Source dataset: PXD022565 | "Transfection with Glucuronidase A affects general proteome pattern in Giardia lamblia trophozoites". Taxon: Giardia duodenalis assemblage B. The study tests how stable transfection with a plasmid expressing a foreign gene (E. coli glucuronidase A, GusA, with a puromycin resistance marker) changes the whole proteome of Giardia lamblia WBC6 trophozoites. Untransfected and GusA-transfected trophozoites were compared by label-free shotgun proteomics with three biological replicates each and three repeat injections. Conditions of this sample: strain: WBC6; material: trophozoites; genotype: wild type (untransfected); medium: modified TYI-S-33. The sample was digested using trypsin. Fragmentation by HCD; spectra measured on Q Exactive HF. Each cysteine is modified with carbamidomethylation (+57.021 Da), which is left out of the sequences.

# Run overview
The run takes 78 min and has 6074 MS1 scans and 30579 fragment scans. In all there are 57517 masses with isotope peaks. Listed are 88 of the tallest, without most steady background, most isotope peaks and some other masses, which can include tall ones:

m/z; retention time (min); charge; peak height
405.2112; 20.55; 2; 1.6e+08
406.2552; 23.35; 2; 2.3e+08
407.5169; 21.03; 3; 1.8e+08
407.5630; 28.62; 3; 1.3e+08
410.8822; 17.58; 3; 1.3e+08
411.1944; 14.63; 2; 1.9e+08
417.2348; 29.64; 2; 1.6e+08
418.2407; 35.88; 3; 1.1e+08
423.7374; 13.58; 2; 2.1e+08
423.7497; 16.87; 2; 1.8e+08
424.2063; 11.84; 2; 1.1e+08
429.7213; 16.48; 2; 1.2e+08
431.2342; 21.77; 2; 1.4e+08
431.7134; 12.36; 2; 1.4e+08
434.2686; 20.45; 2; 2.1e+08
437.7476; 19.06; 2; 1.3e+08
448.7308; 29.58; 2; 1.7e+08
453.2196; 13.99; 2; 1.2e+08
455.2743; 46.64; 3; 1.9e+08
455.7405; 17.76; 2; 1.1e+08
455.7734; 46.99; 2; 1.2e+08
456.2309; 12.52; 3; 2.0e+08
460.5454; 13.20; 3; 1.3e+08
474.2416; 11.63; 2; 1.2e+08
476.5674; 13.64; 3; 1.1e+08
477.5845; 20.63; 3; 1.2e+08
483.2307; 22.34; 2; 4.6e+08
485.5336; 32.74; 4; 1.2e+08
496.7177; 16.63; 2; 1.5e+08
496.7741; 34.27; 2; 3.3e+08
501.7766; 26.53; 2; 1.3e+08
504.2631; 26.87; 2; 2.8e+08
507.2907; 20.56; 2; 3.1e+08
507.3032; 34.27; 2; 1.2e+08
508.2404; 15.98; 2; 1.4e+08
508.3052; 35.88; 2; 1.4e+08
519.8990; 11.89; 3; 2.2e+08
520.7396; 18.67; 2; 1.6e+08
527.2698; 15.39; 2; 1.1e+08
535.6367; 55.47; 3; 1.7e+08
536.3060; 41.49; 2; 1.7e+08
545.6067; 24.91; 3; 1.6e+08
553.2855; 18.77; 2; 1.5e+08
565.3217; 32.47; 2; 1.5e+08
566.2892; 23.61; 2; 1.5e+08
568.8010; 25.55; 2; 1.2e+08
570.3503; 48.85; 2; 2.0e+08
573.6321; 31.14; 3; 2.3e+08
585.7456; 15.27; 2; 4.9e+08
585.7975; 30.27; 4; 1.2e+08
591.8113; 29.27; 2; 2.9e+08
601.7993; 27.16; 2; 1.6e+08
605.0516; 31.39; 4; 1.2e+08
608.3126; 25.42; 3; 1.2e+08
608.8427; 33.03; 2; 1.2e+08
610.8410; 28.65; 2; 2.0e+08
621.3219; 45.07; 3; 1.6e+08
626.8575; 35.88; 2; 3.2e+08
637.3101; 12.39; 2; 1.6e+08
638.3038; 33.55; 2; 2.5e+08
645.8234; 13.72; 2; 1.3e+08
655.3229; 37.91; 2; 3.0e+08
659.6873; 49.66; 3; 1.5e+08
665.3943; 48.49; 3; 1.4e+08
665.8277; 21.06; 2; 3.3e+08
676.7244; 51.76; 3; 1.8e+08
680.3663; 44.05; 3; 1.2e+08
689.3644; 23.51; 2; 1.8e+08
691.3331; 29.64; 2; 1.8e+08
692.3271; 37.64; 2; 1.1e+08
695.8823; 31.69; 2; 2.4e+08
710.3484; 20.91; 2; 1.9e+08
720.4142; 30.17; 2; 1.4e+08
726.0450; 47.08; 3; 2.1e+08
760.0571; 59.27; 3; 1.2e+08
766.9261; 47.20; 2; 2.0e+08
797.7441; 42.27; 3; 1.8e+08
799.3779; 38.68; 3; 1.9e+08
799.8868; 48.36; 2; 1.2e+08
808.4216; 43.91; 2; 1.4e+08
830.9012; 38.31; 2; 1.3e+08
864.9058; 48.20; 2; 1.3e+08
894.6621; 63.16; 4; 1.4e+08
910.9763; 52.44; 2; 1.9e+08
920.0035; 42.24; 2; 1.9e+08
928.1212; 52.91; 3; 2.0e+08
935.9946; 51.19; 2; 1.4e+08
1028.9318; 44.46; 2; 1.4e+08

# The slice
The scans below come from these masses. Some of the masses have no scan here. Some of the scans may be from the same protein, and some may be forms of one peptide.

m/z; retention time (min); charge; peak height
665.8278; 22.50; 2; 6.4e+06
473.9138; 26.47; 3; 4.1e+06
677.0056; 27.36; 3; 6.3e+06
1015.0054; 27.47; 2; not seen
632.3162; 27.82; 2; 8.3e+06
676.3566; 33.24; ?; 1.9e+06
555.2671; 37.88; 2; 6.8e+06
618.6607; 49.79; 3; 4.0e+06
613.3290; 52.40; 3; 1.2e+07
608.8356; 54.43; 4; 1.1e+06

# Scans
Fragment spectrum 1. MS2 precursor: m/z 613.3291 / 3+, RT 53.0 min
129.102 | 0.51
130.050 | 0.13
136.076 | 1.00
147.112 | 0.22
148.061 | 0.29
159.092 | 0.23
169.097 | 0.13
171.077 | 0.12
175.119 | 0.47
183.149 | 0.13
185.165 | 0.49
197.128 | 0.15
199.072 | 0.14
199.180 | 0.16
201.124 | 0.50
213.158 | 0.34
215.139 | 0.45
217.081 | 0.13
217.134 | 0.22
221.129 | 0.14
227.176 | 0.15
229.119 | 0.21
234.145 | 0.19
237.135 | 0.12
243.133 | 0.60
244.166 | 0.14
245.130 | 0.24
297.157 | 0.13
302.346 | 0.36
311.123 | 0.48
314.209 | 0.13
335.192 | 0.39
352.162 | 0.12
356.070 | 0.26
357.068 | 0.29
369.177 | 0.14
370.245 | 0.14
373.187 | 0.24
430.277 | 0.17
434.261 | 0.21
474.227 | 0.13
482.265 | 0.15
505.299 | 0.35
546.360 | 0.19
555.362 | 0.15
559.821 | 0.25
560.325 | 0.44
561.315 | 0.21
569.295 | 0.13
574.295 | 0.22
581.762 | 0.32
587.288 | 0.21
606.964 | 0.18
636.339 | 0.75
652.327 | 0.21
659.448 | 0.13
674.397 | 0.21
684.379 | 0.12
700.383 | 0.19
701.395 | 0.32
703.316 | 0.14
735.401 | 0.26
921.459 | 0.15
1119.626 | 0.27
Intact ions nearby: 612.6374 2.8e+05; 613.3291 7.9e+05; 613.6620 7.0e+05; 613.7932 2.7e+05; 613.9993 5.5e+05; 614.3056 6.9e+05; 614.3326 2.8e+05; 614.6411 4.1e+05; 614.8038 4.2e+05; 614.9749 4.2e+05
Matched peaks: 129.102 y1-H2O, 147.112 y1, 159.092 y3-H2O^2, 199.180 a2, 227.176 b2, 234.145 y2, 335.192 y3, 434.261 y4, 505.299 y5, 636.339 y6, 735.401 y7
Shortlist:
1. ILTPFQVDDAVMAVTSK as its M+3 isotope | near certain, 98%

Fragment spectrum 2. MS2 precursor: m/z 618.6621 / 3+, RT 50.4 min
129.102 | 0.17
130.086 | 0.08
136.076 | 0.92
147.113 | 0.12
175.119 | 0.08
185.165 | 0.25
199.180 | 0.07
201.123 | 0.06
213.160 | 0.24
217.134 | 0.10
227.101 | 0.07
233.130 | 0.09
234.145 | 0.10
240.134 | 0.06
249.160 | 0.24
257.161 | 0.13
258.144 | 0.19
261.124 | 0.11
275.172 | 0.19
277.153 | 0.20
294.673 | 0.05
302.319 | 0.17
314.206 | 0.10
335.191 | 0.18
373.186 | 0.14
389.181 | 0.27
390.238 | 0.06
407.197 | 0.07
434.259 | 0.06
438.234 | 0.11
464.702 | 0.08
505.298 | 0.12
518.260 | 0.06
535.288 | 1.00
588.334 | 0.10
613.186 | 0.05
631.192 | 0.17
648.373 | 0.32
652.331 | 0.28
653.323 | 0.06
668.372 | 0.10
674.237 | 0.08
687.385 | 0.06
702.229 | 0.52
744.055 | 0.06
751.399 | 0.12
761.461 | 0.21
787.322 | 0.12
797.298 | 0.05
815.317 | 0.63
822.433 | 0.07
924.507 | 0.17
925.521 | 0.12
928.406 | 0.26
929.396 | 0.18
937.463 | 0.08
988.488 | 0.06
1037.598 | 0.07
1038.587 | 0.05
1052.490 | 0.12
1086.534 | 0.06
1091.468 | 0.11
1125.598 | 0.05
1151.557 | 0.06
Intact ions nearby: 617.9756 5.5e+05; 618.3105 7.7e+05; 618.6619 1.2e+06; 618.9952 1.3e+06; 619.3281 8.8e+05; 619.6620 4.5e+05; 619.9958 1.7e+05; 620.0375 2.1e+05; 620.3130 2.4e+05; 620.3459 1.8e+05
Matched peaks: 129.102 y1-H2O, 130.086 y1-NH3, 147.113 y1, 199.180 a2, 234.145 y2, 335.191 y3, 434.259 y4, 505.298 y5, 588.334 y6-CH4SO, 652.331 y6, 751.399 y7, 822.433 y8, 937.463 y9, 988.488 y10-CH4SO, 1052.490 y10, 1151.557 y11
Shortlist:
1. ILTPFQVDDAVM[Oxidation]AVTSK as its M+3 isotope | very likely, 90%

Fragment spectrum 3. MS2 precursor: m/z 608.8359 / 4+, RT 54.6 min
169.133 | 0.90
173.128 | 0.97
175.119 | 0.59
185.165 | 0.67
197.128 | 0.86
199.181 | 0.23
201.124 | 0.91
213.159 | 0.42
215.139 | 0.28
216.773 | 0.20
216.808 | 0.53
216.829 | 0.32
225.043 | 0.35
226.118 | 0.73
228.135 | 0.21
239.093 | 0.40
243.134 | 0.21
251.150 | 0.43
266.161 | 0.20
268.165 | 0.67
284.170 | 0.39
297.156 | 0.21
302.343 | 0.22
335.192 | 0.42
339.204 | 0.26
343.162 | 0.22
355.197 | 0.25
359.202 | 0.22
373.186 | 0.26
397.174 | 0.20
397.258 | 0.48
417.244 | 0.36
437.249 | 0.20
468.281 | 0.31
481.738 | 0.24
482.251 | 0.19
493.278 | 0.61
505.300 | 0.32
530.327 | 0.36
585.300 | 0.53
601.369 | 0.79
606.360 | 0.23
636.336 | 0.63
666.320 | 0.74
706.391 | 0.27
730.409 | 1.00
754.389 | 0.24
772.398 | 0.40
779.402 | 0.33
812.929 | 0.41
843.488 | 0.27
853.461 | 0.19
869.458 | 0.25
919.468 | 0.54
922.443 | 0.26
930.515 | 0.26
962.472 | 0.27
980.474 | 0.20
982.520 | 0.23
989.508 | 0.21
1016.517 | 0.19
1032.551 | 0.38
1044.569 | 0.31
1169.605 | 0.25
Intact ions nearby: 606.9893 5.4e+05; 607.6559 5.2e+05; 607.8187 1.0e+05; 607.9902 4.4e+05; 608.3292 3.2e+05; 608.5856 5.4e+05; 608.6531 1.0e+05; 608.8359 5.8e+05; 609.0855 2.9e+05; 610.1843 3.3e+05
Matched peaks: 335.192 y3, 359.202 y7-H2O^2, 505.300 y5, 636.336 y6, 754.389 y14^2
Shortlist:
1. EARLKILTPFQVDDAVMAVTSK | toss-up, 60%
2. anything else | toss-up, 40%

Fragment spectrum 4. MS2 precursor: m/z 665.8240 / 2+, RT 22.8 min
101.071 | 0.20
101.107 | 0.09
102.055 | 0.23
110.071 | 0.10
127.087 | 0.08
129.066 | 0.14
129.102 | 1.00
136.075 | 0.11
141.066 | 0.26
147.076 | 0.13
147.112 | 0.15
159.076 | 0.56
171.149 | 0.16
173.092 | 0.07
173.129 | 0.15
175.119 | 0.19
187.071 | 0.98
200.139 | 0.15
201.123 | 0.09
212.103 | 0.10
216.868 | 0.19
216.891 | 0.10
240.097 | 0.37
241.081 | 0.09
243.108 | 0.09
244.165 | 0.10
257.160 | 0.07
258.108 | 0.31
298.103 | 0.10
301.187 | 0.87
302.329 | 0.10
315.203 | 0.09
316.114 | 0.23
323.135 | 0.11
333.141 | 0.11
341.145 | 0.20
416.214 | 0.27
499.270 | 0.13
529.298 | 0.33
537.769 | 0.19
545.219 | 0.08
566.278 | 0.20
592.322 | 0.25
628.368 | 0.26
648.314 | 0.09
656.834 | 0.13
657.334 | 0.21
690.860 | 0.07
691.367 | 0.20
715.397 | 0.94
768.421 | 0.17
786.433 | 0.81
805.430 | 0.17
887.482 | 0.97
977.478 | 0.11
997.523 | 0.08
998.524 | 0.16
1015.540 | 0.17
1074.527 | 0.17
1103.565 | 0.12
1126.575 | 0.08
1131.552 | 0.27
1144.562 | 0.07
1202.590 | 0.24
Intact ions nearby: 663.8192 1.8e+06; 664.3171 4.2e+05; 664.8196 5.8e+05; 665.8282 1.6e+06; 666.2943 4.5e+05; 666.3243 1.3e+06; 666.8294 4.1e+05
Matched peaks: 101.071 immonium Q, 101.107 immonium K, 102.055 immonium E, 129.102 y1-H2O, 147.112 y1, 159.076 a2, 173.092 int. TA, 187.071 b2, 240.097 int. EQ-H2O, 244.165 y2, 258.108 int. EQ, 298.103 b3-H2O, 301.187 y3, 316.114 b3, 416.214 y4, 499.270 y10-H2O^2, 529.298 y5, 545.219 b5, 628.368 y6, 715.397 y7, 768.421 y8-H2O, 786.433 y8, 887.482 y9, 997.523 y10-H2O, 1015.540 y10, 1126.575 y11-H2O
Shortlist:
1. GEEQTASVIDGPK | very likely, 90%

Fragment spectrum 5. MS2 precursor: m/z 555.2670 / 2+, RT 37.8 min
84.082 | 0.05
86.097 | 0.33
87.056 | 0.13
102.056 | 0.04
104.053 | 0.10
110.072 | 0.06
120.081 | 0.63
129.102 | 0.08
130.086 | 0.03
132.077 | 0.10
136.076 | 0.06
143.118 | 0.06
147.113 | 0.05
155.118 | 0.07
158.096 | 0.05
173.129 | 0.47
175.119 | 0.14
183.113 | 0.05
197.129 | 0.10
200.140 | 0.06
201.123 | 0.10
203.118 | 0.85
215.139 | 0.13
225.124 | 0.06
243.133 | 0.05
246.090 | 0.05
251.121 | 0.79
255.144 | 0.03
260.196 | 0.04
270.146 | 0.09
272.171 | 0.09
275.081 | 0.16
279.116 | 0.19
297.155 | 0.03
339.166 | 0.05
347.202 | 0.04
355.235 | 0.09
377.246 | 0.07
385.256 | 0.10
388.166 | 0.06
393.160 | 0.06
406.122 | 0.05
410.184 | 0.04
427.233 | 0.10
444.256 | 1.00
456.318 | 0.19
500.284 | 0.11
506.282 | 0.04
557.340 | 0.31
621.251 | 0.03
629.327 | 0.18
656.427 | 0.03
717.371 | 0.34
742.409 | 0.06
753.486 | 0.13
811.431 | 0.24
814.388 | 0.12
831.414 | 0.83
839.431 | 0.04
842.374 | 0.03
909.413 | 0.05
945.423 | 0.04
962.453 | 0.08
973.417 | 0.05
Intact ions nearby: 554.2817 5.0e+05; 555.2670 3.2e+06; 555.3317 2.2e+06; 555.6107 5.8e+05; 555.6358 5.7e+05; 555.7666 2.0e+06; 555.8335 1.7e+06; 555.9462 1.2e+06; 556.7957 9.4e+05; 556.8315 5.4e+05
Matched peaks: 86.097 immonium L/I, 87.056 immonium N, 104.053 immonium M, 120.081 immonium F, 175.119 y1, 246.090 int. MN, 251.121 a2, 270.146 int. PAT, 275.081 int. NC, 279.116 b2, 347.202 y3, 388.166 int. NCL, 393.160 b3, 406.122 int. MNC, 427.233 y4-NH3, 444.256 y4, 557.340 y5, 717.371 y6, 814.388 y7-NH3, 831.414 y7, 945.423 y8-NH3, 962.453 y8
Shortlist:
1. FMNCLPATR | near certain, 99%

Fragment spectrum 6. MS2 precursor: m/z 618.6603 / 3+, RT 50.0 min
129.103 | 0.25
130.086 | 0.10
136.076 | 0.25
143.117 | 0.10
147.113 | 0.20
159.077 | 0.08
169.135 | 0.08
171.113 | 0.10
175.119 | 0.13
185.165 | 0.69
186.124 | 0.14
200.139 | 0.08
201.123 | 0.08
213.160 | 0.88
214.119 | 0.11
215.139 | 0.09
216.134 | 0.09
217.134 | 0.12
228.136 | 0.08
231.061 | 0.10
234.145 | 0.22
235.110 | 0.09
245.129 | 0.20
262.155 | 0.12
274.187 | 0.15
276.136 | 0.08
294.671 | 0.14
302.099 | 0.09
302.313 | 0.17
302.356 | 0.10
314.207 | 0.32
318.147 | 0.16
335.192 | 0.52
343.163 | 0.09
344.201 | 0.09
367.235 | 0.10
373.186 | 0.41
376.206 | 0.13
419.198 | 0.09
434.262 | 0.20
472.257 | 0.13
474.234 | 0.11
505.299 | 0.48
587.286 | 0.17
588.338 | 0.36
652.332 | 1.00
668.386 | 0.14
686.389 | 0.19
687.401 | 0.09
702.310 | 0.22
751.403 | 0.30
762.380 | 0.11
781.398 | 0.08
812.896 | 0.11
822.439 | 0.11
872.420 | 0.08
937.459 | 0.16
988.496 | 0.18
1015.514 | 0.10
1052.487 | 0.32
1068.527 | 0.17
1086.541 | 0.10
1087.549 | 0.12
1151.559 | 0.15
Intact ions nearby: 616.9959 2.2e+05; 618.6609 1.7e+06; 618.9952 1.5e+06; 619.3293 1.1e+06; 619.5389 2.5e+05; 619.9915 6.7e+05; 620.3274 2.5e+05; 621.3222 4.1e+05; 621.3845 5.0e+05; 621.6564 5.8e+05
Matched peaks: 129.103 y1-H2O, 130.086 y1-NH3, 147.113 y1, 216.134 y2-H2O, 234.145 y2, 302.099 int. DDA, 318.147 int. AVM[Oxidation], 335.192 y3, 343.163 int. QVD, 373.186 int. PFQ, 376.206 y7^2, 419.198 int. M[Oxidation]AVT, 434.262 y4, 472.257 int. PFQV, 474.234 int. TPFQ, 505.299 y5, 587.286 int. PFQVD, 588.338 y6-CH4SO, 652.332 y6, 687.401 y7-CH4SO, 702.310 int. PFQVDD, 751.403 y7, 762.380 y14^2, 812.896 y15^2, 822.439 y8, 937.459 y9, 988.496 y10-CH4SO, 1052.487 y10, 1151.559 y11
Shortlist:
1. ILTPFQVDDAVM[Oxidation]AVTSK as its M+3 isotope | near certain, 99%

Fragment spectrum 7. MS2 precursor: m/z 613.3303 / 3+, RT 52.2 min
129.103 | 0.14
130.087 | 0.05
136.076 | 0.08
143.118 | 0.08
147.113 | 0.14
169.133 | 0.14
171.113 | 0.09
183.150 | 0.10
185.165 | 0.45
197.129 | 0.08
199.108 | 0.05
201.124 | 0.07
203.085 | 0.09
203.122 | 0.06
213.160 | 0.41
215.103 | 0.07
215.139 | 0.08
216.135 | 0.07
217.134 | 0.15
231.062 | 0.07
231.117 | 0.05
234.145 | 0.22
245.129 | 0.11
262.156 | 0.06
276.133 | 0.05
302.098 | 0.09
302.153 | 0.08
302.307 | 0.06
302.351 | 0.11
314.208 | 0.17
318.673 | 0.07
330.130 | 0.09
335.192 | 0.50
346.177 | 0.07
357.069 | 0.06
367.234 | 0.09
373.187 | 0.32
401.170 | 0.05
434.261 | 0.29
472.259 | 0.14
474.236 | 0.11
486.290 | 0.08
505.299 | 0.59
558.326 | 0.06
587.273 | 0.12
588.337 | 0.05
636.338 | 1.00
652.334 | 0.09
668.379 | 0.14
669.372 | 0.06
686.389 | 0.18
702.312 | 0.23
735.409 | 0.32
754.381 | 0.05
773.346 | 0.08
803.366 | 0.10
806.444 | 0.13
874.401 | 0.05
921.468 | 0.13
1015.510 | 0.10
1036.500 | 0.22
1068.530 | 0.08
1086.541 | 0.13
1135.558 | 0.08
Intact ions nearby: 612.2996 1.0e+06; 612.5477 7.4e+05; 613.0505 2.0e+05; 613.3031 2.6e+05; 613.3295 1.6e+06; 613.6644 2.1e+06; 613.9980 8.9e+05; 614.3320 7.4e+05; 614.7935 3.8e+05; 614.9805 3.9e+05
Matched peaks: 129.103 y1-H2O, 130.087 y1-NH3, 143.118 int. AV-CO, 147.113 y1, 171.113 int. AV, 197.129 int. LT-H2O, 199.108 int. TP, 201.124 int. VT, 203.085 int. MA, 203.122 int. VM-CO, 215.103 int. VD, 215.139 int. LT, 216.135 y2-H2O, 217.134 int. PF-CO, 231.062 int. DD, 231.117 int. VM, 234.145 y2, 245.129 int. PF, 276.133 int. FQ, 302.098 int. DDA, 302.153 int. AVM, 318.673 y6^2, 330.130 int. VDD, 335.192 y3, 346.177 int. TPF, 373.187 int. PFQ, 434.261 y4, 472.259 int. PFQV, 474.236 int. TPFQ, 505.299 y5, 636.338 y6, 702.312 int. PFQVDD, 735.409 y7, 754.381 y14^2, 806.444 y8, 921.468 y9, 1036.500 y10, 1135.558 y11
Shortlist:
1. ILTPFQVDDAVMAVTSK as its M+3 isotope | very likely, 95%

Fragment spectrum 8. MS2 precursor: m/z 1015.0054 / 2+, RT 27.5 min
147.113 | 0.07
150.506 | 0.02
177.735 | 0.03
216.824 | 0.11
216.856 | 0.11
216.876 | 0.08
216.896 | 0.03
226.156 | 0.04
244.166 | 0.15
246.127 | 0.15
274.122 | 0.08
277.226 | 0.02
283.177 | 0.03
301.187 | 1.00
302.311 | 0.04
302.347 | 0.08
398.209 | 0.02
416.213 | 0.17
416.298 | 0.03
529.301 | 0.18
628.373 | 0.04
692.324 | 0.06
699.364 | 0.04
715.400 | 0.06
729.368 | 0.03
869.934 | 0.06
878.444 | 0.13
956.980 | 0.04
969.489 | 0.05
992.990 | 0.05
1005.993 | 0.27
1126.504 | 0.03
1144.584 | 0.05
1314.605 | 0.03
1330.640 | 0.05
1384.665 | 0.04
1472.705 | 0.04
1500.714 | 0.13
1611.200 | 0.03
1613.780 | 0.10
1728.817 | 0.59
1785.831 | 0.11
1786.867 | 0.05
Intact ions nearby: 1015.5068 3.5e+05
Relative to scan 4, this peptide measures about 698.36 Da heavier. Recurring here: scan 4's y1, y2, y3, y4, y5, y6 and y7.
Matched peaks: 147.113 y1, 226.156 y2-H2O, 244.166 y2, 246.127 a2, 274.122 b2, 283.177 y3-H2O, 301.187 y3, 398.209 y4-H2O, 416.213 y4, 529.301 y5, 628.373 y6, 692.324 b13-H2O^2, 699.364 b6, 715.400 y7, 869.934 y17-NH3^2, 878.444 y17^2, 1005.993 parent-H2O^2, 1144.584 y11, 1314.605 b12, 1330.640 y13, 1500.714 b14, 1613.780 b15, 1728.817 b16, 1785.831 b17
Shortlist:
1. CLPATRGEEQTASVIDGPK | near certain, 99%

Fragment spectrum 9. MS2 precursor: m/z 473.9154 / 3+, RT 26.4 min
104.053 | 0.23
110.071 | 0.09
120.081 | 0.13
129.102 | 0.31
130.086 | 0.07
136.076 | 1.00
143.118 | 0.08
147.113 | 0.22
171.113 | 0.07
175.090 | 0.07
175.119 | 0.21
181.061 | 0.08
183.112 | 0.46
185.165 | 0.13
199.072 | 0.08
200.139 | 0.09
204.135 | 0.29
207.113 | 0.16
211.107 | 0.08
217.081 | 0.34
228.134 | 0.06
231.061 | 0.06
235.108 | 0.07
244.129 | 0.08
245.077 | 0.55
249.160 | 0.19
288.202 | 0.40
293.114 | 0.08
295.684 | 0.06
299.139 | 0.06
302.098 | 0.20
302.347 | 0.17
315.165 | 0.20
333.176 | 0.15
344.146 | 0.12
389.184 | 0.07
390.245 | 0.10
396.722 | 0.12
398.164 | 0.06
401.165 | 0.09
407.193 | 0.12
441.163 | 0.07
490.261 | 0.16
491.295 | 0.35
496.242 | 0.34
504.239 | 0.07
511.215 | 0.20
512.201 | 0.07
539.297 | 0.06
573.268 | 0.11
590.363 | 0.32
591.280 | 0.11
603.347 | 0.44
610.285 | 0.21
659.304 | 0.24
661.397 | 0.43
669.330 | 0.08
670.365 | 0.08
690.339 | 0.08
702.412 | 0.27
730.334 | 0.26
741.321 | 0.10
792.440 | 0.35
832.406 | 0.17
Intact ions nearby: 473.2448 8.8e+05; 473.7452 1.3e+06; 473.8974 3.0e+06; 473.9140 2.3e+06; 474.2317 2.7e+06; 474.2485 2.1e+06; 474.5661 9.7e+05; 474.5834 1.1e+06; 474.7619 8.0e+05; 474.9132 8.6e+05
Matched peaks: 104.053 immonium M, 175.119 y1, 200.139 a2, 211.107 b2-NH3, 228.134 b2, 295.684 y5^2, 302.098 int. DDA, 315.165 a3, 390.245 y3, 396.722 y7^2, 401.165 int. VDDA, 441.163 b4-NH3, 491.295 y4, 511.215 b5-H2O, 512.201 b5-NH3, 539.297 y10^2, 590.363 y5, 610.285 b6-H2O, 661.397 y6, 741.321 b7-H2O, 792.440 y7
Shortlist:
1. QVDDAVMAVTSKR | near certain, 99%

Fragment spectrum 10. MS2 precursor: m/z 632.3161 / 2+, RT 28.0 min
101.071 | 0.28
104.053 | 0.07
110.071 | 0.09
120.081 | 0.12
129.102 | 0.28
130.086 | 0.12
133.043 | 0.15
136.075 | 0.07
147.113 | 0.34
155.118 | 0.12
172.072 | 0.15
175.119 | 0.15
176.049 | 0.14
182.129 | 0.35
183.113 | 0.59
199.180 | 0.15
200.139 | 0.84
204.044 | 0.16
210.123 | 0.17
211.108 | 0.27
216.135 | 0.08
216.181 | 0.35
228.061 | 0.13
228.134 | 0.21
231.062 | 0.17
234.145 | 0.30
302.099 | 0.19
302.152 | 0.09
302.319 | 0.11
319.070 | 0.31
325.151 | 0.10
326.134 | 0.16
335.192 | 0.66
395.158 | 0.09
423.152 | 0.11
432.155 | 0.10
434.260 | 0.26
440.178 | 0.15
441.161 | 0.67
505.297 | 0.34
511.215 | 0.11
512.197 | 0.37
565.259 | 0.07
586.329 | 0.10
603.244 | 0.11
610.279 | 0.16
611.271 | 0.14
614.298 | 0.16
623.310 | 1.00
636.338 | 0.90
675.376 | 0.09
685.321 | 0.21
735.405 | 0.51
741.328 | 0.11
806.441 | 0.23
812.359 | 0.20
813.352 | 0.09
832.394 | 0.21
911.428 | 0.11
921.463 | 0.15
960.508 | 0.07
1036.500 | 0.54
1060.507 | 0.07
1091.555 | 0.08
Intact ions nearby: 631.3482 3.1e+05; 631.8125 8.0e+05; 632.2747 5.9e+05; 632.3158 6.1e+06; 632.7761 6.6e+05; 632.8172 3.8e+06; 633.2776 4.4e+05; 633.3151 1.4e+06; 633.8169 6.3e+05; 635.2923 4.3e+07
Relative to scan 9, this peptide measures about 156.11 Da lighter. The peaks in common include that scan's b2. Shifted by that mass: scan 9's y3 to 234.145 (y2 here), y4 to 335.192 (y3 here), y5 to 434.260 (y4 here), y6 to 505.297 (y5 here), y7 to 636.338 (y6 here).
Matched peaks: 101.071 a1, 104.053 immonium M, 129.102 y1-H2O, 130.086 y1-NH3, 147.113 y1, 200.139 a2, 210.123 b2-H2O, 211.108 b2-NH3, 216.135 y2-H2O, 228.134 b2, 231.062 int. DD, 234.145 y2, 302.099 int. DDA, 302.152 int. AVM, 325.151 b3-H2O, 326.134 b3-NH3, 335.192 y3, 434.260 y4, 440.178 b4-H2O, 441.161 b4-NH3, 505.297 y5, 511.215 b5-H2O, 512.197 b5-NH3, 610.279 b6-H2O, 611.271 b6-NH3, 623.310 parent-H2O^2, 636.338 y6, 735.405 y7, 741.328 b7-H2O, 806.441 y8, 812.359 b8-H2O, 813.352 b8-NH3, 911.428 b9-H2O, 921.463 y9, 1036.500 y10
Shortlist:
1. QVDDAVMAVTSK | near certain, 99%

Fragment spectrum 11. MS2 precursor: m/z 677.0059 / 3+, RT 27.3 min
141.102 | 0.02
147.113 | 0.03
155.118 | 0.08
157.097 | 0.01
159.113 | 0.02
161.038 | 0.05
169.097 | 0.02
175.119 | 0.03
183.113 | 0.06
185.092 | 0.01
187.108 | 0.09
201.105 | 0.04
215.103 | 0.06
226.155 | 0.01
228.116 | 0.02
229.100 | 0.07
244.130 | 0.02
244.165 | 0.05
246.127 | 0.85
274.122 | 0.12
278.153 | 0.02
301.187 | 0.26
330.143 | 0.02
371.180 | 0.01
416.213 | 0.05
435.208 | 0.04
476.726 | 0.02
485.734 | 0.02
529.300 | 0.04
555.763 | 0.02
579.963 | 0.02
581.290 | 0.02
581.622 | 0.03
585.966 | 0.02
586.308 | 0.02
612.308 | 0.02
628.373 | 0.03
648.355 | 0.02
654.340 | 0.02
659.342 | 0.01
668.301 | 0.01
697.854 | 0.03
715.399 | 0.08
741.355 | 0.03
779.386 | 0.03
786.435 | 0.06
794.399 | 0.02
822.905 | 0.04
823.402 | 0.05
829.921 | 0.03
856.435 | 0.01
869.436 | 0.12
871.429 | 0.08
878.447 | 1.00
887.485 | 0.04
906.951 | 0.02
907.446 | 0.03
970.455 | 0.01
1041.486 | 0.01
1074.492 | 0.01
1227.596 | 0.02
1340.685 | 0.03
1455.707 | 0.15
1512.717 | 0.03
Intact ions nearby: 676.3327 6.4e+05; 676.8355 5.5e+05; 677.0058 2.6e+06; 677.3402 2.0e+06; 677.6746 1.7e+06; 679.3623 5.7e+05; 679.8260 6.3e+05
Same neutral mass as scan 8, at another charge and at about the same time. The peaks in common include scan 8's y1, y2, y3, y4, y5, y6, y7 and y17^2.
Matched peaks: 141.102 int. PA-CO, 147.113 y1, 159.113 int. SV-CO, 169.097 int. PA, 187.108 int. SV, 226.155 y2-H2O, 244.165 y2, 246.127 a2, 274.122 b2, 301.187 y3, 416.213 y4, 529.300 y5, 585.966 y17^3, 612.308 int. PATRGE, 628.373 y6, 715.399 y7, 786.435 y8, 794.399 y15^2, 829.921 y16^2, 869.436 y17-H2O^2, 878.447 y17^2, 887.485 y9
Shortlist:
1. CLPATRGEEQTASVIDGPK | near certain, 99%

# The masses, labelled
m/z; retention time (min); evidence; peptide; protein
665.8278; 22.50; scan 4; GEEQTASVIDGPK; ornithine carbamoyltransferase (A0A132NMX2)
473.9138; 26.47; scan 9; QVDDAVMAVTSKR; ornithine carbamoyltransferase (A0A132NMX2)
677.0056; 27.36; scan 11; CLPATRGEEQTASVIDGPK; ornithine carbamoyltransferase (A0A132NMX2)
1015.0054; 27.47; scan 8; CLPATRGEEQTASVIDGPK; ornithine carbamoyltransferase (A0A132NMX2)
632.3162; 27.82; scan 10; QVDDAVMAVTSK; ornithine carbamoyltransferase (A0A132NMX2)
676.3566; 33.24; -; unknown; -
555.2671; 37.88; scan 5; FMNCLPATR; ornithine carbamoyltransferase (A0A132NMX2)
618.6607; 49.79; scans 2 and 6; ILTPFQVDDAVM[Oxidation]AVTSK as its M+3 isotope; ornithine carbamoyltransferase (A0A132NMX2)
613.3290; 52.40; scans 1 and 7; ILTPFQVDDAVMAVTSK as its M+3 isotope; ornithine carbamoyltransferase (A0A132NMX2)
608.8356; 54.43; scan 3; EARLKILTPFQVDDAVMAVTSK (uncertain); ornithine carbamoyltransferase (A0A132NMX2), if the peptide is right

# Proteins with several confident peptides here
- Scans 1, 2, 4, 5, 6, 7, 8, 9, 10 and 11: 6 peptides of ornithine carbamoyltransferase (QR46_4600, A0A132NMX2). These scans cover residues 276-293 and 296-317 of its 345 residues. Scan 3 may belong here too.